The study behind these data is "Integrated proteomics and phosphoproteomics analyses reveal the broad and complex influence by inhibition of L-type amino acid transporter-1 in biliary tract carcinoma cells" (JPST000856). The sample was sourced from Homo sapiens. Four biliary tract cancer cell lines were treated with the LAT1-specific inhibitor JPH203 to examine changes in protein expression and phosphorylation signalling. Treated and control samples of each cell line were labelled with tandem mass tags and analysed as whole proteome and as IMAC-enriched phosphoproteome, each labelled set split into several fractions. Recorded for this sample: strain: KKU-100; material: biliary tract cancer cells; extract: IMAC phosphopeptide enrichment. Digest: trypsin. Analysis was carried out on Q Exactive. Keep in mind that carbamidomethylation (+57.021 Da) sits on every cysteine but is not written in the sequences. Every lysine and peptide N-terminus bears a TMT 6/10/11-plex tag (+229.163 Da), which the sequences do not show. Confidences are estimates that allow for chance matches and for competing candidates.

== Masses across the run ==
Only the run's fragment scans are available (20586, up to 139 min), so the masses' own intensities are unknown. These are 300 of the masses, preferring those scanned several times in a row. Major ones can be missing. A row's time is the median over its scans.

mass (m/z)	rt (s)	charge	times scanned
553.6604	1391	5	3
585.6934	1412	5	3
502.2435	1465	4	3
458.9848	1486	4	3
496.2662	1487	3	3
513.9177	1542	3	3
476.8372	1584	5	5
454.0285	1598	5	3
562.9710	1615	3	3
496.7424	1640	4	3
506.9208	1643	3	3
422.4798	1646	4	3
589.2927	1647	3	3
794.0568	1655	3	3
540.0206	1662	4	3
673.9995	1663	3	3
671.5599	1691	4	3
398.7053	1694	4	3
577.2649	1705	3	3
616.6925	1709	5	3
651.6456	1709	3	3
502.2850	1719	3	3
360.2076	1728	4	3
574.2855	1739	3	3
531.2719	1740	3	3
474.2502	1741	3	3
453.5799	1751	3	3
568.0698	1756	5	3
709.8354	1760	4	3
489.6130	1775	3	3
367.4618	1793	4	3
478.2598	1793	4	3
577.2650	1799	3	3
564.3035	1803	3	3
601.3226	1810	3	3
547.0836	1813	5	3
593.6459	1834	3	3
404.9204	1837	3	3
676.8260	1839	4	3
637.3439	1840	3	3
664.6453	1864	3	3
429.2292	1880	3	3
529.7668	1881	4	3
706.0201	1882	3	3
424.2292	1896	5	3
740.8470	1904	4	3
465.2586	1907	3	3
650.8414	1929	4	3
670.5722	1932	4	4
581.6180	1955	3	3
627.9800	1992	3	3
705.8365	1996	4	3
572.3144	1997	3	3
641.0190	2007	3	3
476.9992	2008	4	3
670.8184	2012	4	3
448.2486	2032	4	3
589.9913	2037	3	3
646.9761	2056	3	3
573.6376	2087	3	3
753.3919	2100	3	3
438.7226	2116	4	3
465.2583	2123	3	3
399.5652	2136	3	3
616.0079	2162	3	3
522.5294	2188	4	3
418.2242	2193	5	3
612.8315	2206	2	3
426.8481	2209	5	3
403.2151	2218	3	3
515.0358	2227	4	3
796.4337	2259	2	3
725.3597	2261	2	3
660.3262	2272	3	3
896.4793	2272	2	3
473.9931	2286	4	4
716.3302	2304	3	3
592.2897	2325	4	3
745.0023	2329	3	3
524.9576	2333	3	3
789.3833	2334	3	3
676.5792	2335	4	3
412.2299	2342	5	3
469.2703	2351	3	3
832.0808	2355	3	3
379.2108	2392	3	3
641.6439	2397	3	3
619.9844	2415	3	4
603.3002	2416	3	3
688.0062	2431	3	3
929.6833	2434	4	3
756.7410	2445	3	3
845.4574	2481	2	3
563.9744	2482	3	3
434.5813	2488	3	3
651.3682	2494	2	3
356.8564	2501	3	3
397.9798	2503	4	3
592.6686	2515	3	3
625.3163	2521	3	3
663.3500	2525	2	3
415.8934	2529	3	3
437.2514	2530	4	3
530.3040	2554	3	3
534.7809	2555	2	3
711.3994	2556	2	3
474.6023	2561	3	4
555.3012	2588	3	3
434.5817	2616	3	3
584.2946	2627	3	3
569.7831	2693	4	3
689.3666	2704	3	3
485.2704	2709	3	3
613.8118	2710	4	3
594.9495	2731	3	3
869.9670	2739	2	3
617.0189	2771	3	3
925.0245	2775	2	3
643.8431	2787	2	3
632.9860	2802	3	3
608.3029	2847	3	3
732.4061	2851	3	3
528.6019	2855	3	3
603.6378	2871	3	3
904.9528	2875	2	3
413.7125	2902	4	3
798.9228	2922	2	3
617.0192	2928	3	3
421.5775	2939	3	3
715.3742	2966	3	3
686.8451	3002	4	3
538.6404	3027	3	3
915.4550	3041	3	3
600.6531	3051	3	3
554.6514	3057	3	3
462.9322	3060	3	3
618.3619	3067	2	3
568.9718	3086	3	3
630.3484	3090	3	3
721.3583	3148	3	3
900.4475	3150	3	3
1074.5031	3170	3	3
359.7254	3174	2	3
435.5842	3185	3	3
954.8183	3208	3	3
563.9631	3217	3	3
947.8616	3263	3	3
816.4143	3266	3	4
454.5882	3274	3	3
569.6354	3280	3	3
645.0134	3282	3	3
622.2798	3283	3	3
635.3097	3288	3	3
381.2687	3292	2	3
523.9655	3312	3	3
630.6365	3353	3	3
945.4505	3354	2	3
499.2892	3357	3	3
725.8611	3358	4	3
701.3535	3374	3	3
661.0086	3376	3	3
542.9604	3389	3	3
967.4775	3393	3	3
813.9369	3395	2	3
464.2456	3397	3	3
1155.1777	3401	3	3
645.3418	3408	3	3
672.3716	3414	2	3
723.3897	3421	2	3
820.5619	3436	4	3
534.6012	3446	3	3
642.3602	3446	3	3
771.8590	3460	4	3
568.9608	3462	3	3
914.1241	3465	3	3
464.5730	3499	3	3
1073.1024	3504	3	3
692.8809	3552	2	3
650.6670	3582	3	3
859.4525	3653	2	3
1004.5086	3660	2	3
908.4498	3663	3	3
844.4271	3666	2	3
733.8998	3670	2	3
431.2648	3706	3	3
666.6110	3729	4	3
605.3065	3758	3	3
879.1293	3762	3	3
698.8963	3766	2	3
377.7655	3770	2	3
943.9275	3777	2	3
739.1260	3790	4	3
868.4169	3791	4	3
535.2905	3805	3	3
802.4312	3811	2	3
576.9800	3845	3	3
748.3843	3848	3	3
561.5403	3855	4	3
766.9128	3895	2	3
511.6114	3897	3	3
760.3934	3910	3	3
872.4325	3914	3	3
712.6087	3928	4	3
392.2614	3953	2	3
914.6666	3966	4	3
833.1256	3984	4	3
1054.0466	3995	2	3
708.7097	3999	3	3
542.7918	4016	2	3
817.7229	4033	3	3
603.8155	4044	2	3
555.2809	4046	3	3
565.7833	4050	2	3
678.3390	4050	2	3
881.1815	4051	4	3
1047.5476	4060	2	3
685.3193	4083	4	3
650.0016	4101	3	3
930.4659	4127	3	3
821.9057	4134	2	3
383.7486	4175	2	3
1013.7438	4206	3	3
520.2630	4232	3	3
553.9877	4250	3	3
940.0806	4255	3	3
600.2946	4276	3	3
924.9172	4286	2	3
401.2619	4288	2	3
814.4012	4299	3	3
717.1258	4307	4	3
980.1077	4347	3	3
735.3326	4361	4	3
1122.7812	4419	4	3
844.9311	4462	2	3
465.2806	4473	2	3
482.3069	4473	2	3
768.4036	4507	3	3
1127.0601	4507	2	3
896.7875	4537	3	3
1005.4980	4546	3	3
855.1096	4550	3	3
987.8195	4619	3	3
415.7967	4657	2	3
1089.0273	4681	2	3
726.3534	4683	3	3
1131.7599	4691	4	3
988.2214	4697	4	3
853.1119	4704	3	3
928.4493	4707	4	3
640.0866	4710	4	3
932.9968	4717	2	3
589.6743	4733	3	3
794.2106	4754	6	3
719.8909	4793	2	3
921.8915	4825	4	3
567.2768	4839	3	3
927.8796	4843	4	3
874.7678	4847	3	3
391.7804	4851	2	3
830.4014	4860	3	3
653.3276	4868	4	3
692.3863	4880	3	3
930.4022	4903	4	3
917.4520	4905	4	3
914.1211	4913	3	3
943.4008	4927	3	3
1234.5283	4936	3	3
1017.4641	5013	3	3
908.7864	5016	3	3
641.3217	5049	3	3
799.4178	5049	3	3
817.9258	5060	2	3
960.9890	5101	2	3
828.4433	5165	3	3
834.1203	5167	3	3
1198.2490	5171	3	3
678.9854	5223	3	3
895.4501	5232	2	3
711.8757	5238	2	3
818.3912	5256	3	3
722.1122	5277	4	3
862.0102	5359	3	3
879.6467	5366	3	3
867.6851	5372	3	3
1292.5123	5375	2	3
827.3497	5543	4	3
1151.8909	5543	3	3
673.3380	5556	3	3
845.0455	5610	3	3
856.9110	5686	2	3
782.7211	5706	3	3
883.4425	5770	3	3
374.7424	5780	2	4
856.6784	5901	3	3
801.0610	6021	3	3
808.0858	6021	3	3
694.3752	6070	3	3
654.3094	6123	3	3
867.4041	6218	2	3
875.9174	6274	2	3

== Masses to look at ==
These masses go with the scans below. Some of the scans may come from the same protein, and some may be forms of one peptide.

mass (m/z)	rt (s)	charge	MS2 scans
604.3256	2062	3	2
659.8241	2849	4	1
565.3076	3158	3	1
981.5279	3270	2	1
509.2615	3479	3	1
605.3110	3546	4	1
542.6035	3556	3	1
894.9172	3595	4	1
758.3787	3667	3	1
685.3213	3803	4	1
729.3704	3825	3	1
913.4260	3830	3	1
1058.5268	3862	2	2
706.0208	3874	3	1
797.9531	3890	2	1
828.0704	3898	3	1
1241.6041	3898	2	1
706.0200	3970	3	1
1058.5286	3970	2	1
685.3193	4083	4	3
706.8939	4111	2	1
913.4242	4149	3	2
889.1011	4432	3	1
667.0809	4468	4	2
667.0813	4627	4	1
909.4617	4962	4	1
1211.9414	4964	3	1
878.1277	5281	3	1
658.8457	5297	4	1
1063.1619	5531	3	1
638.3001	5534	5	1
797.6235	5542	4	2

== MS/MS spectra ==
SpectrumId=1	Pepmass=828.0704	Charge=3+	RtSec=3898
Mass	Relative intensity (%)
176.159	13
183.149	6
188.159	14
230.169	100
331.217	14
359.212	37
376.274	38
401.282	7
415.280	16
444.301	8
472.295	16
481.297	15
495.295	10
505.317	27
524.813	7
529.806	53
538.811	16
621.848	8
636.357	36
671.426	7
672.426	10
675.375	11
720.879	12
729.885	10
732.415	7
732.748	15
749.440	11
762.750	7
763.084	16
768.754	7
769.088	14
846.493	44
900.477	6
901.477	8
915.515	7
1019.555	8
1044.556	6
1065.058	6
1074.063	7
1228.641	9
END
Peak identities: 376.274 y1 +K | 505.317 y2 +E | 636.357 y3 +M | 749.440 y4 +L | 846.493 y5 +P | 359.212 b1 +E | 472.295 b2 +I | 415.280 b3++ +K | 495.295 b4++ +C | 732.415 y4-NH3 | 915.515 y6-H3PO4 | 1044.556 y7-H3PO4 | 1228.641 y9-H3PO4 | 529.806 b5-H3PO4++ | 621.848 b7-H3PO4++ | 331.217 a1 | 444.301 a2 | 230.169 tag ion
Best candidate: EIKCS(ph)PSES(ph)PLMEK - strong, 95%
Source protein: Sodium-dependent phosphate transporter 1 (SLC20A1, Q8WUM9)

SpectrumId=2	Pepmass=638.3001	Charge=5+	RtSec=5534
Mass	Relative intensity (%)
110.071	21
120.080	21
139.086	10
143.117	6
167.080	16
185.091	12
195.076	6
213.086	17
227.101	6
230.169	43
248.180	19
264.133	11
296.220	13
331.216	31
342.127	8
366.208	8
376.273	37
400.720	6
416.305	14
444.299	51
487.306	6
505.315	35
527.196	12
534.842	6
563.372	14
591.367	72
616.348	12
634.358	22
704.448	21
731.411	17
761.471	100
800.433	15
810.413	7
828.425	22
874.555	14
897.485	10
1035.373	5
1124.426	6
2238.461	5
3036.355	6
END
Peak identities: 376.273 y1 +K | 505.315 y2 +E | 634.358 y3 +E | 731.411 y4 +P | 366.208 y4++ | 331.216 b1 +T | 444.299 b2 +L | 591.367 b3 +F | 704.448 b4 +L | 761.471 b5 +G | 874.555 b6 +I | 487.306 y2-H2O | 616.348 y3-H2O | 800.433 y5-H3PO4 | 400.720 y5-H3PO4++ | 897.485 y6-H3PO4 | 416.305 a2 | 563.372 a3 | 185.091 internal PD-CO | 213.086 internal PD | 227.101 internal PE | 342.127 internal PDE | 110.071 imm. H | 120.080 imm. F | 230.169 tag ion
Best candidate: TLFLGIPDENFEDHS(ph)APPS(ph)PEEK - very strong, 99%
Source protein: Mitogen-activated protein kinase kinase kinase 5 (MAP3K5, Q99683)

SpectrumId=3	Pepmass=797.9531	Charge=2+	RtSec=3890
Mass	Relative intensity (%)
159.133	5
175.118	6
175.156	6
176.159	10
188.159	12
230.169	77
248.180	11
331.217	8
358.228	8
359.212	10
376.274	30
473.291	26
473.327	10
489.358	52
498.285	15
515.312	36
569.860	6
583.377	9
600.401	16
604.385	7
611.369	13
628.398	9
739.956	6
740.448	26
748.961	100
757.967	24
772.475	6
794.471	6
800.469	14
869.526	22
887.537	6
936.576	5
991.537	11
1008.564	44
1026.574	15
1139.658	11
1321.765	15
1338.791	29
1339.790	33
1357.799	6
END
Peak identities: 376.274 y1 +K | 489.358 y2 +L | 604.385 y3 +D | 359.212 b1 +E | 515.312 b2 +R | 628.398 b3 +L | 772.475 y5-H3PO4 | 869.526 y6-H3PO4 | 569.860 y8-H3PO4++ | 498.285 b2-NH3 | 611.369 b3-NH3 | 794.471 b5-H3PO4 | 1008.564 b7-H3PO4 | 331.217 a1 | 600.401 a3 | 748.961 precursor-H3PO4++ | 230.169 tag ion
Best candidate: ERLPS(ph)VDLK - very strong, 99%
Source protein: Sodium-dependent phosphate transporter 1 (SLC20A1, Q8WUM9)

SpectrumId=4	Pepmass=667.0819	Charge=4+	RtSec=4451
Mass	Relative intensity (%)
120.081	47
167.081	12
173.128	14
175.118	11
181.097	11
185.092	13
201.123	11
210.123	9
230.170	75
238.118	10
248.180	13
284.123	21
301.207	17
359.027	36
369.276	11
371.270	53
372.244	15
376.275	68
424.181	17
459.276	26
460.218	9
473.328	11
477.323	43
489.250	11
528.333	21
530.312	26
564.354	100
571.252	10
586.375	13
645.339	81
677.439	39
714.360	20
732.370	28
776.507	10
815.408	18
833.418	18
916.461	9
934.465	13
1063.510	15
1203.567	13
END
Peak identities: 376.275 y1 +K | 477.323 y2 +T | 564.354 y3 +S | 677.439 y4 +L | 776.507 y5 +V | 301.207 b1 +A | 372.244 b2 +A | 459.276 b3 +S | 530.312 b4 +A | 645.339 b5 +D | 732.370 b6 +S | 833.418 b7 +T | 934.465 b8 +T | 1063.510 b9 +E | 714.360 b6-H2O | 815.408 b7-H2O | 916.461 b8-H2O | 1203.567 b11-H3PO4 | 173.128 internal TV-CO | 201.123 internal TV | 284.123 internal PAD | 120.081 imm. F | 230.170 tag ion
Best candidate: AASADSTTEGT(ph)PADGFTVLSTK - strong, 90% / AASADSTTEGTPADGFT(ph)VLSTK - very weak, 10%
Source protein: Core histone macro-H2A.1 (MACROH2A1, O75367)

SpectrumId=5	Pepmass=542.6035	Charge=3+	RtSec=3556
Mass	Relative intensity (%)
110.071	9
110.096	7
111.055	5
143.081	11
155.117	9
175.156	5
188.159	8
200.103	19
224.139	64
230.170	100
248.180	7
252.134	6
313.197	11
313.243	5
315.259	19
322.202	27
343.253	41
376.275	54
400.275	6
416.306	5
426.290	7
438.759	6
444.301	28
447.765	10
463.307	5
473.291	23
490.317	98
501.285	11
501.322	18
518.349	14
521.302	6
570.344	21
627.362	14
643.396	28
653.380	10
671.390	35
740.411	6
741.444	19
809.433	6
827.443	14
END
Peak identities: 376.275 y1 +K | 490.317 y2 +N | 343.253 b1 +L | 444.301 b2 +T | 501.322 b3 +G | 473.291 y2-NH3 | 426.290 b2-H2O | 570.344 b4-H3PO4 | 671.390 b5-H3PO4 | 315.259 a1 | 416.306 a2 | 230.170 tag ion
Best candidate: LTGS(ph)TS(ph)SLNK - very weak, 30% / LTGS(ph)TSS(ph)LNK - very weak, 30% / LTGSTS(ph)S(ph)LNK - very weak, 10% / LTGST(ph)S(ph)SLNK - very weak, 10%
Source protein: Exocyst complex component 1 (EXOC1, Q9NV70)

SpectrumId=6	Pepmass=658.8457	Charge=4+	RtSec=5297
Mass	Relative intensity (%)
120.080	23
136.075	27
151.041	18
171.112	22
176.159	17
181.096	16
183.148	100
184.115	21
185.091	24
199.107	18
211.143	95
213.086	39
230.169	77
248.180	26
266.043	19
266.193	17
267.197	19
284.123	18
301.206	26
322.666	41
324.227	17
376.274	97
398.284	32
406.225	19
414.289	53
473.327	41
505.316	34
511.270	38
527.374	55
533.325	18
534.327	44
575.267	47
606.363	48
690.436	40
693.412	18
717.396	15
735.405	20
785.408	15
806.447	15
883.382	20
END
Peak identities: 376.274 y1 +K | 505.316 y2 +E | 606.363 y3 +T | 735.405 y4 +E | 806.447 y5 +A | 883.382 b5 | 717.396 y4-H2O | 575.267 b3-H3PO4 | 785.408 b5-H3PO4 | 284.123 internal PDA | 324.227 internal IPI | 230.169 tag ion
Best candidate: M(ox)ES(ph)PIPILPLPTPDAETEK - strong, 90%
Source protein: Septin-5 (SEPTIN5, Q99719)

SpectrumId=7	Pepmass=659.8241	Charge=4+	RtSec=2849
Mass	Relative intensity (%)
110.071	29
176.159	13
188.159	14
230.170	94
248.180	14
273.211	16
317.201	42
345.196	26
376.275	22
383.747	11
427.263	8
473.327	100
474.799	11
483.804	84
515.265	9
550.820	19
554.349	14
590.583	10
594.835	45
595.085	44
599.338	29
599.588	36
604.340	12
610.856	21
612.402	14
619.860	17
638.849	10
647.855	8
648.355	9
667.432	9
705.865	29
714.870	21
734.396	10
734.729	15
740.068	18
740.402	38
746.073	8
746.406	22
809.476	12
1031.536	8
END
Peak identities: 376.275 y1 +K | 473.327 y2 +P | 383.747 y4++ +HR | 427.263 y5++ +S | 483.804 y6++ +L | 345.196 b1 +D | 612.402 y3-NH3 | 474.799 y6-H2O++ | 604.340 y9-H3PO4++ | 647.855 y10-H3PO4++ | 317.201 a1 | 110.071 imm. H | 230.170 tag ion | 648.355 y10-H3PO4++ M+1
Best candidate: DM(ox)S(ph)LKDSGS(ph)DLSHRPK - moderate, 70% / DM(ox)S(ph)LKDS(ph)GSDLSHRPK - very weak, 15% / DM(ox)SLKDS(ph)GS(ph)DLSHRPK - very weak, 5% / DM(ox)S(ph)LKDSGSDLS(ph)HRPK - very weak, 5%
Source protein: Histone acetyltransferase KAT7 (KAT7, O95251)

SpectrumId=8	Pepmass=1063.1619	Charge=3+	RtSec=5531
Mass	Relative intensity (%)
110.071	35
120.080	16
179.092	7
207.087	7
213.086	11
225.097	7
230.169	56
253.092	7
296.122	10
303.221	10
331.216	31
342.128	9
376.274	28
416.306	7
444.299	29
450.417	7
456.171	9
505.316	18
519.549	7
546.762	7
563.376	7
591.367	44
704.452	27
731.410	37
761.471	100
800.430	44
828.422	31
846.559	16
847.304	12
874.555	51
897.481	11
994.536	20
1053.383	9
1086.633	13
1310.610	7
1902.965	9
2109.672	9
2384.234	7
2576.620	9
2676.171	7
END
The same neutral mass as scan 2, in a different charge state and at about the same time. Shared peaks include scan 2's b2, b3, b4, b5, b6, y1, y2 and y4.
Peak identities: 376.274 y1 +K | 505.316 y2 +E | 731.410 y4 +PE | 546.762 y7++ +PPS(ph) | 331.216 b1 +T | 444.299 b2 +L | 591.367 b3 +F | 704.452 b4 +L | 761.471 b5 +G | 874.555 b6 +I | 1086.633 b8 +PD | 800.430 y5-H3PO4 | 897.481 y6-H3PO4 | 994.536 y7-H3PO4 | 303.221 a1 | 416.306 a2 | 563.376 a3 | 846.559 a6 | 213.086 internal PD | 225.097 internal DH-CO | 253.092 internal DH | 342.128 internal PDE | 456.171 internal PDEN | 110.071 imm. H | 120.080 imm. F | 230.169 tag ion
Best candidate: TLFLGIPDENFEDHS(ph)APPS(ph)PEEK - very strong, 99%
Source protein: Mitogen-activated protein kinase kinase kinase 5 (MAP3K5, Q99683)

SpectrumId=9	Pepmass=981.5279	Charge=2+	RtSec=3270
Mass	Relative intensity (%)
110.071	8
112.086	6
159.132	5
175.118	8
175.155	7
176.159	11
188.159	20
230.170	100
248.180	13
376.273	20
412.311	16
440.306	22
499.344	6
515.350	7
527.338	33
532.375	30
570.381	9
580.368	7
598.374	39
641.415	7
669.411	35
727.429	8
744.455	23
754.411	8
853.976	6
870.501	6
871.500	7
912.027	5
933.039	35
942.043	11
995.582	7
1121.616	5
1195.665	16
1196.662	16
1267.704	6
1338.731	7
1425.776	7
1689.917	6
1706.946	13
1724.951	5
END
Peak identities: 376.273 y1 +K | 532.375 y2 +R | 744.455 y4 +PD | 440.306 b2 +PL | 527.338 b3 +S | 598.374 b4 +A | 669.411 b5 +A | 515.350 y2-NH3 | 727.429 y4-NH3 | 870.501 y6-H3PO4 | 1195.665 y9-H3PO4 | 580.368 b4-H2O | 412.311 a2 | 499.344 a3 | 570.381 a4 | 641.415 a5 | 112.086 imm. R-NH3 | 230.170 tag ion | 1196.662 y9-H3PO4 M+1
Best candidate: PLSAAPVEGS(ph)PDRK - very strong, 99%
Source protein: Rab11 family-interacting protein 5 (RAB11FIP5, Q9BXF6)

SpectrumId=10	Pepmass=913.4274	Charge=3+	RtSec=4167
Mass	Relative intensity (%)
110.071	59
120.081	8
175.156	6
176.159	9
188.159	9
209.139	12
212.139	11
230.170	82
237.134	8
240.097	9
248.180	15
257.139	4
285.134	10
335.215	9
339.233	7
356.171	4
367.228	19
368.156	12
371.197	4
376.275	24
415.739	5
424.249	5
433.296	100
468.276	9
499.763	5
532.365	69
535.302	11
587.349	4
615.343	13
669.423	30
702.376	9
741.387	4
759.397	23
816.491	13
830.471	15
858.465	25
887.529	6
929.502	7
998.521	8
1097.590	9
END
Peak identities: 376.275 y1 +K | 433.296 y2 +G | 532.365 y3 +V | 669.423 y4 +H | 335.215 y4++ | 816.491 y5 +F | 887.529 y6 +A | 367.228 b1 +H | 468.276 b2 +T | 615.343 b3 +F | 702.376 b4 +S | 759.397 b5 +G | 858.465 b6 +V | 929.502 b7 +A | 741.387 b5-H2O | 371.197 b5-H2O++ | 998.521 b8-H3PO4 | 499.763 b8-H3PO4++ | 1097.590 b9-H3PO4 | 339.233 a1 | 587.349 a3 | 830.471 a6 | 209.139 internal HV-CO | 237.134 internal HV | 257.139 internal FH-CO | 285.134 internal FH | 356.171 internal AFH | 110.071 imm. H | 120.081 imm. F | 230.170 tag ion
Best candidate: HTFSGVAS(ph)VES(ph)SSGEAFHVGK - very weak, 35% / HTFSGVAS(ph)VESSS(ph)GEAFHVGK - very weak, 30% / HTFSGVAS(ph)VESS(ph)SGEAFHVGK - very weak, 25%
Source protein: Alpha-2-HS-glycoprotein (AHSG, P12763, Bos taurus), a common contaminant

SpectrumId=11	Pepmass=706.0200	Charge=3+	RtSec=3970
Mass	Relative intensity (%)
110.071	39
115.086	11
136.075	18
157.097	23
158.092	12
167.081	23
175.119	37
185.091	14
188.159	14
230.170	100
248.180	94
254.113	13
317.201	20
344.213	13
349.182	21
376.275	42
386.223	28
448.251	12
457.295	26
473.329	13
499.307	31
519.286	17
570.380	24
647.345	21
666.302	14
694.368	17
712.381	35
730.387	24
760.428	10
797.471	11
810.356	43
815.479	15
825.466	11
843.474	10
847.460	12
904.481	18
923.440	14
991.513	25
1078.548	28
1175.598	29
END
Peak identities: 175.119 y1 +R | 349.182 y3 +SS | 448.251 y4 +V | 519.286 y5 +A | 647.345 y6 +Q | 760.428 y7 +L | 847.460 y8 +S | 904.481 y9 +G | 991.513 y10 +S | 1078.548 y11 +S | 1175.598 y12 +P | 317.201 b1 +S | 158.092 y1-NH3 | 386.223 b2-H3PO4 | 499.307 b3-H3PO4 | 666.302 b4-H2O | 730.387 b6-H3PO4 | 810.356 b6-H2O | 843.474 b7-H3PO4 | 923.440 b7-H2O | 157.097 internal PS-CO | 167.081 internal PS-H2O | 185.091 internal PS | 230.170 tag ion
Best candidate: SS(ph)ISGSLPSSGSLQAVSSR - strong, 95%
Source protein: Rab11 family-interacting protein 5 (RAB11FIP5, Q9BXF6)

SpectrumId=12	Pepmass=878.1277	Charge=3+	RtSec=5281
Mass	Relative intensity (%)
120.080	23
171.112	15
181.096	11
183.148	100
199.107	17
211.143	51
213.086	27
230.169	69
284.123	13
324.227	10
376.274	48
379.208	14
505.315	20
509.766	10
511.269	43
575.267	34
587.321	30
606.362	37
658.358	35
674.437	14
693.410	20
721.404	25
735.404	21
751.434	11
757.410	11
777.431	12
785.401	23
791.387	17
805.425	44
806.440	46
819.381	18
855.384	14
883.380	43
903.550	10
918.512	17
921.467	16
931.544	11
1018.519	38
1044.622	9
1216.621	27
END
The same neutral mass as scan 6, at another charge and at about the same time. Recurring here: scan 6's b5, y1, y2, y3, y4 and y5.
Peak identities: 376.274 y1 +K | 505.315 y2 +E | 606.362 y3 +T | 735.404 y4 +E | 806.440 y5 +A | 921.467 y6 +D | 1018.519 y7 +P | 509.766 y7++ | 1216.621 y9 +PT | 883.380 b5 | 575.267 b3-H3PO4 | 785.401 b5-H3PO4 | 819.381 b5-CH4SO | 855.384 a5 | 284.123 internal PDA | 324.227 internal IPI | 230.169 tag ion
Best candidate: M(ox)ES(ph)PIPILPLPTPDAETEK - very strong, 99%
Source protein: Septin-5 (SEPTIN5, Q99719)

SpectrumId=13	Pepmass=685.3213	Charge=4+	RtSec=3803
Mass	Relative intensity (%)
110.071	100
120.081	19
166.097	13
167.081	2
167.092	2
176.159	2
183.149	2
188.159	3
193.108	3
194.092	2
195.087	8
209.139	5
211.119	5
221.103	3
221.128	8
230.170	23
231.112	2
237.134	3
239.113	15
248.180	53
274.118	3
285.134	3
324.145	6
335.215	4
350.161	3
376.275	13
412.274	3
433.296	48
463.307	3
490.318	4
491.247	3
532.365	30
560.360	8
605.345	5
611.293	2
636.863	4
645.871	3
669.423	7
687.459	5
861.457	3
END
Peak identities: -
Best candidate: no reliable match

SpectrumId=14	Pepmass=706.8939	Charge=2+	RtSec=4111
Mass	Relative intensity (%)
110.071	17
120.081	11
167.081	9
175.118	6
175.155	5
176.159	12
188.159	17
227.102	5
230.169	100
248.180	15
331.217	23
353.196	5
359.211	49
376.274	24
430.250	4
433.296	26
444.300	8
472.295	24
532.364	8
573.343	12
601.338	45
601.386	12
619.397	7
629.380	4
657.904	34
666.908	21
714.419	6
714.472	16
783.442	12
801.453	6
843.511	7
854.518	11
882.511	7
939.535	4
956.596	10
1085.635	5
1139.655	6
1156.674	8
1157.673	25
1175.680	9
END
Peak identities: 376.274 y1 +K | 433.296 y2 +G | 532.364 y3 +V | 359.211 b1 +E | 472.295 b2 +L | 601.338 b3 +E | 714.419 b4 +I | 601.386 y4-H3PO4 | 714.472 y5-H3PO4 | 843.511 y6-H3PO4 | 956.596 y7-H3PO4 | 783.442 b5-H3PO4 | 882.511 b6-H3PO4 | 939.535 b7-H3PO4 | 331.217 a1 | 444.300 a2 | 573.343 a3 | 657.904 precursor-H3PO4++ | 230.169 tag ion
Best candidate: ELEIS(ph)VGK - very strong, 99%
Source protein: Histone acetyltransferase KAT6A (KAT6A, Q92794)

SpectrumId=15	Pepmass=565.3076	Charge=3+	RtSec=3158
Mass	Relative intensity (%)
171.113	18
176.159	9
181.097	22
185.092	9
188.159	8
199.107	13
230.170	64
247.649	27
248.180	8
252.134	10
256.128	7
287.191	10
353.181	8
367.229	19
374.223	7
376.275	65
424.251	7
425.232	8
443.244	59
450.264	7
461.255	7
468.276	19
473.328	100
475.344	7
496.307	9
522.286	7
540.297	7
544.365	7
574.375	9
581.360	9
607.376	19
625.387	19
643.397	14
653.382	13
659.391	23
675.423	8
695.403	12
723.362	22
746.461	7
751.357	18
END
Peak identities: 376.275 y1 +K | 475.344 y2 +V | 367.229 b1 +H | 468.276 b2 +T | 581.360 b3 +L | 695.403 b4 +N | 544.365 y3-H3PO4 | 659.391 y4-H3PO4 | 450.264 b2-H2O | 230.170 tag ion
Best candidate: HTLNQIDS(ph)VK via the M+1 peak - very strong, 98%
Source protein: Alpha-2-HS-glycoprotein (AHSG, P12763, Bos taurus), a common contaminant

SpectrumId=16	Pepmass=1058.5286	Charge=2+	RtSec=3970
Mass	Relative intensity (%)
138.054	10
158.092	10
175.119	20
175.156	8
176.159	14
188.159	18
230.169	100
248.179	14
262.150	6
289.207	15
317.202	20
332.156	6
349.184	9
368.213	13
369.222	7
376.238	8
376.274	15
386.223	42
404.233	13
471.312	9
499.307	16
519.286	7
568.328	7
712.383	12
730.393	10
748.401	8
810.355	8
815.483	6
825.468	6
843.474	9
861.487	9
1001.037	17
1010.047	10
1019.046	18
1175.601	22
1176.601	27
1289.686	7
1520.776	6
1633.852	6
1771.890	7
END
Peak identities: 175.119 y1 +R | 262.150 y2 +S | 349.184 y3 +S | 519.286 y5 +AV | 1175.601 y12 | 317.202 b1 +S | 404.233 b2 +S | 158.092 y1-NH3 | 332.156 y3-NH3 | 386.223 b2-H2O | 499.307 b3-H2O | 730.393 b6-H3PO4 | 810.355 b6-H2O | 843.474 b7-H3PO4 | 289.207 a1 | 376.238 a2 | 230.169 tag ion | 1176.601 y12 M+1
Best candidate: SSIS(ph)GSLPSSGSLQAVSSR - very weak, 20% / SSISGSLPS(ph)SGSLQAVSSR - very weak, 20% / SSISGSLPSSGS(ph)LQAVSSR - very weak, 15% / SSISGSLPSS(ph)GSLQAVSSR - very weak, 15%
Source protein: Rab11 family-interacting protein 5 (RAB11FIP5, Q9BXF6), if the peptide is right

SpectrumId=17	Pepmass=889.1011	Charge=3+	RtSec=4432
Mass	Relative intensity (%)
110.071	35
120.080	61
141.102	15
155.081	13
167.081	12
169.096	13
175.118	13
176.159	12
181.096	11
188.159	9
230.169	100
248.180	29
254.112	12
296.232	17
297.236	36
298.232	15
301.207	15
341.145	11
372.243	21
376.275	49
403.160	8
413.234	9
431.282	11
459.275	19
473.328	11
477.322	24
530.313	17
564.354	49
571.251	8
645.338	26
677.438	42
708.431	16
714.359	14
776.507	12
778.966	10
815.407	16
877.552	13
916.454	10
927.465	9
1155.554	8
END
The same neutral mass as scan 4, in a different charge state and at about the same time. A modification may sit on another residue here, which would move the fragments between the two sites. Shared peaks include that scan's b3, b4, b5, y1, y2, y3, y4 and y5.
Peak identities: 376.275 y1 +K | 477.322 y2 +T | 564.354 y3 +S | 677.438 y4 +L | 776.507 y5 +V | 877.552 y6 +T | 301.207 b1 +A | 372.243 b2 +A | 459.275 b3 +S | 530.313 b4 +A | 645.338 b5 +D | 714.359 b6-H3PO4 | 815.407 b7-H3PO4 | 916.454 b8-H3PO4 | 431.282 a3 | 141.102 internal PA-CO | 169.096 internal PA | 341.145 internal PADG | 120.080 imm. F | 230.169 tag ion
Best candidate: AASADS(ph)TTEGTPADGFTVLSTK - weak, 55% / AASADSTTEGT(ph)PADGFTVLSTK - very weak, 20% / AASADST(ph)TEGTPADGFTVLSTK - very weak, 15% / AASADSTT(ph)EGTPADGFTVLSTK - very weak, 5%
Source protein: Core histone macro-H2A.1 (MACROH2A1, O75367)

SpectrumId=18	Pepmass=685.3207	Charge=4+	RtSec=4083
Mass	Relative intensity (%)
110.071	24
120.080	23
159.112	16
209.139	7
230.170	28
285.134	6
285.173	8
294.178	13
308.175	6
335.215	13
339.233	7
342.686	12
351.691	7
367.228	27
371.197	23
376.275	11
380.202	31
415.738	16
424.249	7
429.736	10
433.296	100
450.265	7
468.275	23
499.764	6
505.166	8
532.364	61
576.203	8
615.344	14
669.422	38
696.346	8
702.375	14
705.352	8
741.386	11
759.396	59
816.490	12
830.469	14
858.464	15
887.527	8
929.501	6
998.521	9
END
Peak identities: 376.275 y1 +K | 433.296 y2 +G | 532.364 y3 +V | 669.422 y4 +H | 335.215 y4++ | 816.490 y5 +F | 887.527 y6 +A | 367.228 b1 +H | 468.275 b2 +T | 615.344 b3 +F | 308.175 b3++ | 702.375 b4 +S | 351.691 b4++ | 759.396 b5 +G | 380.202 b5++ | 858.464 b6 +V | 429.736 b6++ | 929.501 b7 +A | 450.265 b2-H2O | 342.686 b4-H2O++ | 741.386 b5-H2O | 371.197 b5-H2O++ | 998.521 b8-H3PO4 | 499.764 b8-H3PO4++ | 339.233 a1 | 830.469 a6 | 285.134 internal FH | 110.071 imm. H | 120.080 imm. F | 230.170 tag ion
Best candidate: HTFSGVAS(ph)VES(ph)SSGEAFHVGK - very weak, 30% / HTFSGVAS(ph)VESS(ph)SGEAFHVGK - very weak, 30% / HTFSGVAS(ph)VESSS(ph)GEAFHVGK - very weak, 30%
Source protein: Alpha-2-HS-glycoprotein (AHSG, P12763, Bos taurus), a common contaminant

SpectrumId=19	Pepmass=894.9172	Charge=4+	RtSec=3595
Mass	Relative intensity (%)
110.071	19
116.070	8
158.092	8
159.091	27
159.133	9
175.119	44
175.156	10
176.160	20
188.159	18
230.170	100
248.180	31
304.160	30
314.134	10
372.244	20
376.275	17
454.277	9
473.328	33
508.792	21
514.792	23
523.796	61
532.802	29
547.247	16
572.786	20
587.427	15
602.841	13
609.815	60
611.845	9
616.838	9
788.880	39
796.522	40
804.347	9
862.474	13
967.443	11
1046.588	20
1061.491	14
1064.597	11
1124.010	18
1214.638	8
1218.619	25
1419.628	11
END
Peak identities: 175.119 y1 +R | 304.160 y2 +E | 547.247 y4 +NE | 804.347 y6 +QE | 1218.619 y8 +GK | 609.815 y8++ | 788.880 y11++ +GWD | 967.443 y14++ +NQD | 1124.010 y17++ +PTD | 587.427 b1 +K | 572.786 b6++ | 158.092 y1-NH3 | 372.244 b3-H3PO4++ | 1046.588 b6-H3PO4 | 523.796 b6-H3PO4++ | 616.838 b7-H3PO4++ | 314.134 internal PTD | 159.091 imm. W | 230.170 tag ion
Best candidate: KSS(ph)TSDWPTDNQDGWDGKQENEER - weak, 55% / KS(ph)STSDWPTDNQDGWDGKQENEER - very weak, 25%
Source protein: Histone acetyltransferase KAT6A (KAT6A, Q92794), if the peptide is right

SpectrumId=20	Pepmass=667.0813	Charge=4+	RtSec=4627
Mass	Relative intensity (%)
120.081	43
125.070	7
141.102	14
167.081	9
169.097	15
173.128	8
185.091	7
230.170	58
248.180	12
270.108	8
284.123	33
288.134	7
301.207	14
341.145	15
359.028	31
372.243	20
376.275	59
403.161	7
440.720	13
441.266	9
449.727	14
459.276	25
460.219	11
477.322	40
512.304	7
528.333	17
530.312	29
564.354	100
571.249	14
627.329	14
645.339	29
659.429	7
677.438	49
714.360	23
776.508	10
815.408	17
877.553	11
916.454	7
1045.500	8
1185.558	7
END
The same precursor as scan 4, but 3 min later. A modification may sit on another residue here, which would move the fragments between the two sites. Recurring here: scan 4's b3, b4, b5, y1, y2, y3, y4 and y5.
Peak identities: 376.275 y1 +K | 477.322 y2 +T | 564.354 y3 +S | 677.438 y4 +L | 776.508 y5 +V | 877.553 y6 +T | 301.207 b1 +A | 372.243 b2 +A | 459.276 b3 +S | 530.312 b4 +A | 645.339 b5 +D | 659.429 y4-H2O | 441.266 b3-H2O | 512.304 b4-H2O | 627.329 b5-H2O | 714.360 b6-H3PO4 | 815.408 b7-H3PO4 | 916.454 b8-H3PO4 | 1045.500 b9-H3PO4 | 141.102 internal PA-CO | 169.097 internal PA | 284.123 internal PAD | 341.145 internal PADG | 120.081 imm. F | 230.170 tag ion
Best candidate: AASADS(ph)TTEGTPADGFTVLSTK - moderate, 65% / AASADSTTEGT(ph)PADGFTVLSTK - very weak, 20% / AASADST(ph)TEGTPADGFTVLSTK - very weak, 10% / AASADSTT(ph)EGTPADGFTVLSTK - very weak, 5%
Source protein: Core histone macro-H2A.1 (MACROH2A1, O75367)

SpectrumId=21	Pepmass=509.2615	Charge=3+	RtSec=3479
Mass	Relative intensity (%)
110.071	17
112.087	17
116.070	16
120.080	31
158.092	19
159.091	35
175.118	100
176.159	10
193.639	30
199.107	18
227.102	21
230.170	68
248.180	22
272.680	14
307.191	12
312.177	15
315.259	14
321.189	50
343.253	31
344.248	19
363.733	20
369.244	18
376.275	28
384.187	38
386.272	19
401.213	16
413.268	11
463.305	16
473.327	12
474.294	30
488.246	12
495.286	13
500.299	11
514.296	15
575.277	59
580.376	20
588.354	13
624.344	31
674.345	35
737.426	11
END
Peak identities: 175.118 y1 +R | 401.213 y3 +PE | 488.246 y4 +S | 575.277 y5 +S | 674.345 y6 +V | 386.272 b1 +R | 193.639 b1++ | 158.092 y1-NH3 | 384.187 y3-NH3 | 321.189 b3-H3PO4++ | 514.296 b7-H3PO4++ | 199.107 internal PE-CO | 227.102 internal PE | 112.087 imm. R-NH3 | 159.091 imm. W | 230.170 tag ion
Best candidate: RWS(ph)IVSSPER - very strong, 99%
Source protein: Tyrosine-protein phosphatase non-receptor type 13 (PTPN13, Q12923)

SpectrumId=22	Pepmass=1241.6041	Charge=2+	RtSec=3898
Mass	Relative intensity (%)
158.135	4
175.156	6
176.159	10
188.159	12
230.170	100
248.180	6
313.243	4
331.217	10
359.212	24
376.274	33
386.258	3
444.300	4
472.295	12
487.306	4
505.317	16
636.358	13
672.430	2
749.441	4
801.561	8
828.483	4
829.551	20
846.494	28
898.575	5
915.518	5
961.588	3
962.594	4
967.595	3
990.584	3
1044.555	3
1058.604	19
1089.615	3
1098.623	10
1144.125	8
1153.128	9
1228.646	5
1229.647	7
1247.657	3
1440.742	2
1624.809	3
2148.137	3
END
Same neutral mass as scan 1, in a different charge state and at about the same time. Recurring here: that scan's b1, b2, y1, y2, y3, y4 and y5.
Peak identities: 376.274 y1 +K | 505.317 y2 +E | 636.358 y3 +M | 749.441 y4 +L | 846.494 y5 +P | 359.212 b1 +E | 472.295 b2 +I | 829.551 b3 +K | 487.306 y2-H2O | 828.483 y5-H2O | 915.518 y6-H3PO4 | 1044.555 y7-H3PO4 | 1228.646 y9-H3PO4 | 1058.604 b5-H3PO4 | 331.217 a1 | 444.300 a2 | 801.561 a3 | 230.170 tag ion
Best candidate: EIKCS(ph)PSES(ph)PLMEK - very strong, 98%
Source protein: Sodium-dependent phosphate transporter 1 (SLC20A1, Q8WUM9)

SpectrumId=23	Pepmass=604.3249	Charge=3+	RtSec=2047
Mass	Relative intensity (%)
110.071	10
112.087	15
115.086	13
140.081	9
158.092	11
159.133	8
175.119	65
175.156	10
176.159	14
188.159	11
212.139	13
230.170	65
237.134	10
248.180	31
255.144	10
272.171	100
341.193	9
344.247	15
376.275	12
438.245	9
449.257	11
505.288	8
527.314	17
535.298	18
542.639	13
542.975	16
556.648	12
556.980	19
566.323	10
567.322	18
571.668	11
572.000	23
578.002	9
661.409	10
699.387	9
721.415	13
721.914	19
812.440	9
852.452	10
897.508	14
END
Peak identities: -
Best candidate: no peptide assigned

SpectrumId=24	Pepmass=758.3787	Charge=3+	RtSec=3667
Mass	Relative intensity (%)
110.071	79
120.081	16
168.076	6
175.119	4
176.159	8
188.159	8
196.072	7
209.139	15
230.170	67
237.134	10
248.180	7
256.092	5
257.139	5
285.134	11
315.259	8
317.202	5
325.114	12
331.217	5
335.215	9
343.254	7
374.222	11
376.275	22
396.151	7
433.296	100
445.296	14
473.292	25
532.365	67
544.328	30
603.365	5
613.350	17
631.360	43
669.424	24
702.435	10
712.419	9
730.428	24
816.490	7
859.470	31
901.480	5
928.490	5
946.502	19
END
Peak identities: 376.275 y1 +K | 433.296 y2 +G | 532.365 y3 +V | 669.424 y4 +H | 335.215 y4++ | 816.490 y5 +F | 317.202 b1 +S | 374.222 b2 +G | 473.292 b3 +V | 544.328 b4 +A | 631.360 b5 +S | 730.428 b6 +V | 859.470 b7 +E | 946.502 b8 +S | 613.350 b5-H2O | 712.419 b6-H2O | 928.490 b8-H2O | 445.296 a3 | 603.365 a5 | 702.435 a6 | 209.139 internal HV-CO | 237.134 internal HV | 257.139 internal FH-CO | 285.134 internal FH | 110.071 imm. H | 120.081 imm. F | 230.170 tag ion
Best candidate: SGVASVESSS(ph)GEAFHVGK - moderate, 65% / SGVASVESS(ph)SGEAFHVGK - very weak, 25% / SGVASVES(ph)SSGEAFHVGK - very weak, 5%
Source protein: Alpha-2-HS-glycoprotein (AHSG, P12763, Bos taurus), a common contaminant

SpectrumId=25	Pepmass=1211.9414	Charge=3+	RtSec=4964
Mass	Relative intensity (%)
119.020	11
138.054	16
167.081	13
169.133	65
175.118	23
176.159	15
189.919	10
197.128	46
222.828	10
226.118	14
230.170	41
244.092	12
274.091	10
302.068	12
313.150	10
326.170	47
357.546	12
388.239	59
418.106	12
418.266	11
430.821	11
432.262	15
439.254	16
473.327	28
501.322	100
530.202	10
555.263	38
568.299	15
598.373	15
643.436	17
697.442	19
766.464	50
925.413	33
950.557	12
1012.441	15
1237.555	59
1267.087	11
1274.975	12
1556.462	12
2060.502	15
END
Peak identities: 175.118 y1 +R | 555.263 y4 +QHD | 925.413 y8 | 1012.441 y9 +S | 1237.555 y11 +PQ | 388.239 b2 +SA | 501.322 b3 +L | 598.373 b4 +P | 697.442 b5 +V | 766.464 b6-H3PO4 | 950.557 b8-H3PO4 | 473.327 a3 | 169.133 internal PV-CO | 197.128 internal PV | 226.118 internal PQ | 244.092 internal EN | 313.150 internal PQS | 326.170 internal PVE | 439.254 internal PVEI | 568.299 internal PVEIE | 230.170 tag ion
Best candidate: SALPVS(ph)PSISSAPVPVEIENLPQSPGTDQHDR - strong, 90%
Source protein: Band 4.1-like protein 5 (EPB41L5, Q9HCM4)

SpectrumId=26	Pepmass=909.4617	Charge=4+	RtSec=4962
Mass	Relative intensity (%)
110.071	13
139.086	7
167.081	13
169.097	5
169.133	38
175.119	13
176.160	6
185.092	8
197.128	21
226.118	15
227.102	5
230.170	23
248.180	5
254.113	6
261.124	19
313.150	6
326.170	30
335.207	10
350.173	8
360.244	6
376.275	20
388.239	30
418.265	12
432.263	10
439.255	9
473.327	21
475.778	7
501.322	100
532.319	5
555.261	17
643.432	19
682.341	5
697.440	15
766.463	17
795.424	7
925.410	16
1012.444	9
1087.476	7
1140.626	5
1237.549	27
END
Peak identities: 175.119 y1 +R | 555.261 y4 +QHD | 925.410 y8 | 1012.444 y9 +S | 1237.549 y11 +PQ | 388.239 b2 +SA | 501.322 b3 +L | 697.440 b5 +PV | 766.463 b6-H3PO4 | 360.244 a2 | 473.327 a3 | 167.081 internal PS-H2O | 169.097 internal AP | 169.133 internal PV-CO | 185.092 internal PS | 197.128 internal PV | 226.118 internal PQ | 313.150 internal PQS | 326.170 internal PVE | 439.255 internal PVEI | 682.341 internal PVEIEN | 110.071 imm. H | 230.170 tag ion
Best candidate: SALPVS(ph)PSISSAPVPVEIENLPQSPGTDQHDR via the M+1 peak - strong, 90%
Source protein: Band 4.1-like protein 5 (EPB41L5, Q9HCM4)

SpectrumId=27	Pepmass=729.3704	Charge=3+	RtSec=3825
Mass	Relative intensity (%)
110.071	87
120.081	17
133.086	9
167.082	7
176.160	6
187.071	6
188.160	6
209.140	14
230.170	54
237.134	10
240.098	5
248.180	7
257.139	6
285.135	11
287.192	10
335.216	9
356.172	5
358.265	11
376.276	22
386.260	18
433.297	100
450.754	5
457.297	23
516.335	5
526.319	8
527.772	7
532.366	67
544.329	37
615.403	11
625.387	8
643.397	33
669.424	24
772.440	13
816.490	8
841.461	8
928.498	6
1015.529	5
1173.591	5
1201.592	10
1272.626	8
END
Peak identities: 376.276 y1 +K | 433.297 y2 +G | 532.366 y3 +V | 669.424 y4 +H | 335.216 y4++ | 816.490 y5 +F | 287.192 b1 +G | 386.260 b2 +V | 457.297 b3 +A | 544.329 b4 +S | 643.397 b5 +V | 772.440 b6 +E | 526.319 b4-H2O | 625.387 b5-H2O | 841.461 b7-H3PO4 | 928.498 b8-H3PO4 | 1015.529 b9-H3PO4 | 1201.592 b11-H3PO4 | 1272.626 b12-H3PO4 | 358.265 a2 | 516.335 a4 | 615.403 a5 | 187.071 internal GE | 209.140 internal HV-CO | 237.134 internal HV | 257.139 internal FH-CO | 285.135 internal FH | 356.172 internal AFH | 110.071 imm. H | 120.081 imm. F | 230.170 tag ion
Best candidate: GVASVES(ph)SSGEAFHVGK - weak, 50% / GVASVESS(ph)SGEAFHVGK - very weak, 25% / GVASVESSS(ph)GEAFHVGK - very weak, 20%
Source protein: Alpha-2-HS-glycoprotein (AHSG, P12763, Bos taurus), a common contaminant

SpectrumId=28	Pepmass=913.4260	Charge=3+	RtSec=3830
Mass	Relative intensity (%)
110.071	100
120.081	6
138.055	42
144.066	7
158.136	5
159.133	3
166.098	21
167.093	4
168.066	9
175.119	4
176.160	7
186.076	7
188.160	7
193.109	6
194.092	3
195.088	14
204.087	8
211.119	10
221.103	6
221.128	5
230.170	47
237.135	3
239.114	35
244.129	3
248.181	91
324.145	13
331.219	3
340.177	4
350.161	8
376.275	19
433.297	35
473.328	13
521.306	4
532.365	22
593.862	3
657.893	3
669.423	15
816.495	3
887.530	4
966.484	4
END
Peak identities: 376.275 y1 +K | 433.297 y2 +G | 532.365 y3 +V | 669.423 y4 +H | 816.495 y5 +F | 887.530 y6 +A | 244.129 internal SGV | 110.071 imm. H | 120.081 imm. F | 230.170 tag ion
Best candidate: HT(ph)FSGVASVESSS(ph)GEAFHVGK - very weak, 10% / HTFS(ph)GVASVESSS(ph)GEAFHVGK - very weak, 10% / HT(ph)FSGVASVES(ph)SSGEAFHVGK - very weak, 10% / HT(ph)FSGVASVESS(ph)SGEAFHVGK - very weak, 10%
Source protein: Alpha-2-HS-glycoprotein (AHSG, P12763, Bos taurus), a common contaminant, if the peptide is right

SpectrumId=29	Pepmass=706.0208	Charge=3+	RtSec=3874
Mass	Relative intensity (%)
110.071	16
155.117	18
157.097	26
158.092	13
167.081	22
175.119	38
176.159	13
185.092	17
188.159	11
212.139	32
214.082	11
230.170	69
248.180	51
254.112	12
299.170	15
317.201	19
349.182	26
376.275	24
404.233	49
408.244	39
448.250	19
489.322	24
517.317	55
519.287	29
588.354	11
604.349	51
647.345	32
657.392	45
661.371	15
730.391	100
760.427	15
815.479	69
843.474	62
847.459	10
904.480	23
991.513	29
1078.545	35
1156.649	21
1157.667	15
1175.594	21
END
Same precursor as scan 11, but 2 min earlier. A modification may sit on another residue here, which would move the fragments between the two sites. Recurring here: that scan's y5, y6, y7, y8, y9, y10, y11 and y12.
Peak identities: 175.119 y1 +R | 349.182 y3 +SS | 448.250 y4 +V | 519.287 y5 +A | 647.345 y6 +Q | 760.427 y7 +L | 847.459 y8 +S | 904.480 y9 +G | 991.513 y10 +S | 1078.545 y11 +S | 1175.594 y12 +P | 317.201 b1 +S | 404.233 b2 +S | 517.317 b3 +I | 604.349 b4 +S | 661.371 b5 +G | 158.092 y1-NH3 | 730.391 b6-H3PO4 | 843.474 b7-H3PO4 | 489.322 a3 | 157.097 internal PS-CO | 167.081 internal PS-H2O | 185.092 internal PS | 299.170 internal QAV | 230.170 tag ion
Best candidate: SSISGS(ph)LPSSGSLQAVSSR - very strong, 99%
Source protein: Rab11 family-interacting protein 5 (RAB11FIP5, Q9BXF6)

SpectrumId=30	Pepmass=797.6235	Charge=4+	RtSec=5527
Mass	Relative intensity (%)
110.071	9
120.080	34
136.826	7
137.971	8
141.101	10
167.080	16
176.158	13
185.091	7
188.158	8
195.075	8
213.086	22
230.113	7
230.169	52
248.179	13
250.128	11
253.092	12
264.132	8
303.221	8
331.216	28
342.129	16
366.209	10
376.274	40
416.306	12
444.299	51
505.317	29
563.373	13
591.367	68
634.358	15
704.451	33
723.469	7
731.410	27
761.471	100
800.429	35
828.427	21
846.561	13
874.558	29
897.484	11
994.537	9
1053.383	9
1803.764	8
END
Same neutral mass as scan 2, at another charge and at about the same time. The peaks in common include that scan's b4, b5, b6, y1, y2, y3, y4 and y4++.
Peak identities: 376.274 y1 +K | 505.317 y2 +E | 634.358 y3 +E | 731.410 y4 +P | 366.209 y4++ | 331.216 b1 +T | 444.299 b2 +L | 591.367 b3 +F | 704.451 b4 +L | 761.471 b5 +G | 874.558 b6 +I | 800.429 y5-H3PO4 | 897.484 y6-H3PO4 | 994.537 y7-H3PO4 | 303.221 a1 | 416.306 a2 | 563.373 a3 | 846.561 a6 | 185.091 internal PD-CO | 213.086 internal PD | 253.092 internal DH | 342.129 internal PDE | 110.071 imm. H | 120.080 imm. F | 230.169 tag ion
Best candidate: TLFLGIPDENFEDHS(ph)APPS(ph)PEEK - very strong, 99%
Source protein: Mitogen-activated protein kinase kinase kinase 5 (MAP3K5, Q99683)

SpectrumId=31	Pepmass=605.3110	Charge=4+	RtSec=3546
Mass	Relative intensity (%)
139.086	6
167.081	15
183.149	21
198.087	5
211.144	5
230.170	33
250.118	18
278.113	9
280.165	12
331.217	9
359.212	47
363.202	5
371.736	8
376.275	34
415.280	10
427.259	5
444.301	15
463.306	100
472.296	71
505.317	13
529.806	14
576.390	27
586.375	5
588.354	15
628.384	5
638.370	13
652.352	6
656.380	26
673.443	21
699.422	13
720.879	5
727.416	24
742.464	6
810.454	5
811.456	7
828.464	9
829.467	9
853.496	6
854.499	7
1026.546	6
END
Compared with scan 1, this peptide measures about 63.97 Da lighter. Shared peaks include scan 1's b1, b2, b3++, y1 and y2.
Peak identities: 376.275 y1 +K | 505.317 y2 +E | 652.352 y3 +M(ox) | 359.212 b1 +E | 472.296 b2 +I | 415.280 b3++ +K | 588.354 y3-CH4SO | 529.806 b5-H3PO4++ | 331.217 a1 | 444.301 a2 | 230.170 tag ion
Best candidate: EIKCS(ph)PSESPLM(ox)EK - strong, 90% / EIKCSPSES(ph)PLM(ox)EK - very weak, 10%
Source protein: Sodium-dependent phosphate transporter 1 (SLC20A1, Q8WUM9)

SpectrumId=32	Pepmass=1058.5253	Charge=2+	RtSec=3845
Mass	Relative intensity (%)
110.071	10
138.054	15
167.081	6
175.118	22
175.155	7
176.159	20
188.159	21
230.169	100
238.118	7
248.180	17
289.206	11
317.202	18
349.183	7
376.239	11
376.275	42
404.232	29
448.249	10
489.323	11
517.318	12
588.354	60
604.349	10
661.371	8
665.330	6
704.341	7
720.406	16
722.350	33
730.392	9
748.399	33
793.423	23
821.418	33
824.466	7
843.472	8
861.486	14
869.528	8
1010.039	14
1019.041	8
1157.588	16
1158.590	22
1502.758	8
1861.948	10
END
Peak identities: 175.118 y1 +R | 349.183 y3 +SS | 448.249 y4 +V | 317.202 b1 +S | 404.232 b2 +S | 517.318 b3 +I | 604.349 b4 +S | 661.371 b5 +G | 748.399 b6 +S | 861.486 b7 +L | 1157.588 y12-H3PO4 | 730.392 b6-H2O | 843.472 b7-H2O | 289.206 a1 | 376.239 a2 | 489.323 a3 | 720.406 a6 | 230.169 tag ion | 1158.590 y12-H3PO4 M+1
Best candidate: SSISGSLPSSGS(ph)LQAVSSR - very weak, 35% / SSISGSLPS(ph)SGSLQAVSSR - very weak, 30% / SSISGSLPSS(ph)GSLQAVSSR - very weak, 30%
Source protein: Rab11 family-interacting protein 5 (RAB11FIP5, Q9BXF6)

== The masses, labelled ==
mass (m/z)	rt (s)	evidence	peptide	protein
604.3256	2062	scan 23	unknown	-
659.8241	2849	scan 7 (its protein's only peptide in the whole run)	DM(ox)S(ph)LKDSGS(ph)DLSHRPK (site uncertain)	KAT7 (rests on one peptide)
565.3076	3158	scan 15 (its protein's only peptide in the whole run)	HTLNQIDS(ph)VK via the M+1 peak	AHSG of Bos taurus, a contaminant (rests on one peptide)
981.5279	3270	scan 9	PLSAAPVEGS(ph)PDRK	RAB11FIP5
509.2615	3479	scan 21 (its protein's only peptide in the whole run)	RWS(ph)IVSSPER	PTPN13 (rests on one peptide)
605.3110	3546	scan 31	EIKCS(ph)PSESPLM(ox)EK (site uncertain)	SLC20A1
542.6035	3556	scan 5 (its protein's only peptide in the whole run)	LTGS(ph)TS(ph)SLNK (site uncertain)	EXOC1 (rests on one peptide)
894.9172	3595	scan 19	KSS(ph)TSDWPTDNQDGWDGKQENEER (uncertain)	KAT6A, if the peptide is right
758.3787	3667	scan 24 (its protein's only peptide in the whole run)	SGVASVESSS(ph)GEAFHVGK (site uncertain)	AHSG of Bos taurus, a contaminant (rests on one peptide)
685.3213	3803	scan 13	unknown	-
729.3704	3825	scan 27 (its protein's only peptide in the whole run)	GVASVES(ph)SSGEAFHVGK (site uncertain)	AHSG of Bos taurus, a contaminant (rests on one peptide)
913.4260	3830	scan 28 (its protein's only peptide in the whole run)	HT(ph)FSGVASVESSS(ph)GEAFHVGK (only a guess)	AHSG of Bos taurus, a contaminant, if the peptide is right (rests on one peptide)
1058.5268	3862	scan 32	SSISGSLPSSGS(ph)LQAVSSR (site uncertain)	RAB11FIP5
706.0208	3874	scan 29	SSISGS(ph)LPSSGSLQAVSSR	RAB11FIP5
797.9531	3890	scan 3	ERLPS(ph)VDLK	SLC20A1
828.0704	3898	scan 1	EIKCS(ph)PSES(ph)PLMEK	SLC20A1
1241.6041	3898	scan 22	EIKCS(ph)PSES(ph)PLMEK	SLC20A1
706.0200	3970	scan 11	SS(ph)ISGSLPSSGSLQAVSSR	RAB11FIP5
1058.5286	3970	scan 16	SSIS(ph)GSLPSSGSLQAVSSR (only a guess)	RAB11FIP5, if the peptide is right
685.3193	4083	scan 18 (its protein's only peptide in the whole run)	HTFSGVAS(ph)VES(ph)SSGEAFHVGK (site uncertain)	AHSG of Bos taurus, a contaminant (rests on one peptide)
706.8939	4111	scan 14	ELEIS(ph)VGK	KAT6A
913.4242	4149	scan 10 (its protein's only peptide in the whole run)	HTFSGVAS(ph)VES(ph)SSGEAFHVGK (site uncertain)	AHSG of Bos taurus, a contaminant (rests on one peptide)
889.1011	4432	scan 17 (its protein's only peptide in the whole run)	AASADS(ph)TTEGTPADGFTVLSTK (site uncertain)	MACROH2A1 (rests on one peptide)
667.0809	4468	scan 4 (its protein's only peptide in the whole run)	AASADSTTEGT(ph)PADGFTVLSTK (site uncertain)	MACROH2A1 (rests on one peptide)
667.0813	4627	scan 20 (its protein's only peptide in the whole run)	AASADS(ph)TTEGTPADGFTVLSTK (site uncertain)	MACROH2A1 (rests on one peptide)
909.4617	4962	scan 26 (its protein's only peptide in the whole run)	SALPVS(ph)PSISSAPVPVEIENLPQSPGTDQHDR via the M+1 peak	EPB41L5 (rests on one peptide)
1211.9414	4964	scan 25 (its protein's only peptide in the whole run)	SALPVS(ph)PSISSAPVPVEIENLPQSPGTDQHDR	EPB41L5 (rests on one peptide)
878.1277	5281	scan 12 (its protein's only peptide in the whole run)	M(ox)ES(ph)PIPILPLPTPDAETEK	SEPTIN5 (rests on one peptide)
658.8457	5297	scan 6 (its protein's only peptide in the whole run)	M(ox)ES(ph)PIPILPLPTPDAETEK	SEPTIN5 (rests on one peptide)
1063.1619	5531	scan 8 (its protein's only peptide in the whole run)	TLFLGIPDENFEDHS(ph)APPS(ph)PEEK	MAP3K5 (rests on one peptide)
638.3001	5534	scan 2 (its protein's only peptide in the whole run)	TLFLGIPDENFEDHS(ph)APPS(ph)PEEK	MAP3K5 (rests on one peptide)
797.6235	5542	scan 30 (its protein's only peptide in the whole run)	TLFLGIPDENFEDHS(ph)APPS(ph)PEEK	MAP3K5 (rests on one peptide)

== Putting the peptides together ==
- Scans 1, 3, 22 and 31: 2 peptides of Sodium-dependent phosphate transporter 1 (SLC20A1, Q8WUM9). These scans cover residues 261-274 and 331-339 of its 679 residues.
- Scans 9, 11, 29 and 32: 2 peptides of Rab11 family-interacting protein 5 (RAB11FIP5, Q9BXF6). These scans cover residues 356-374 and 529-542 of its 653 residues. Scan 16 may belong here too.
- Scans 10, 15, 18, 24 and 27: 4 peptides of Alpha-2-HS-glycoprotein (AHSG, P12763, Bos taurus), a common contaminant. These scans cover residues 58-67 and 313-333 of its 359 residues. Scan 28 may belong here too.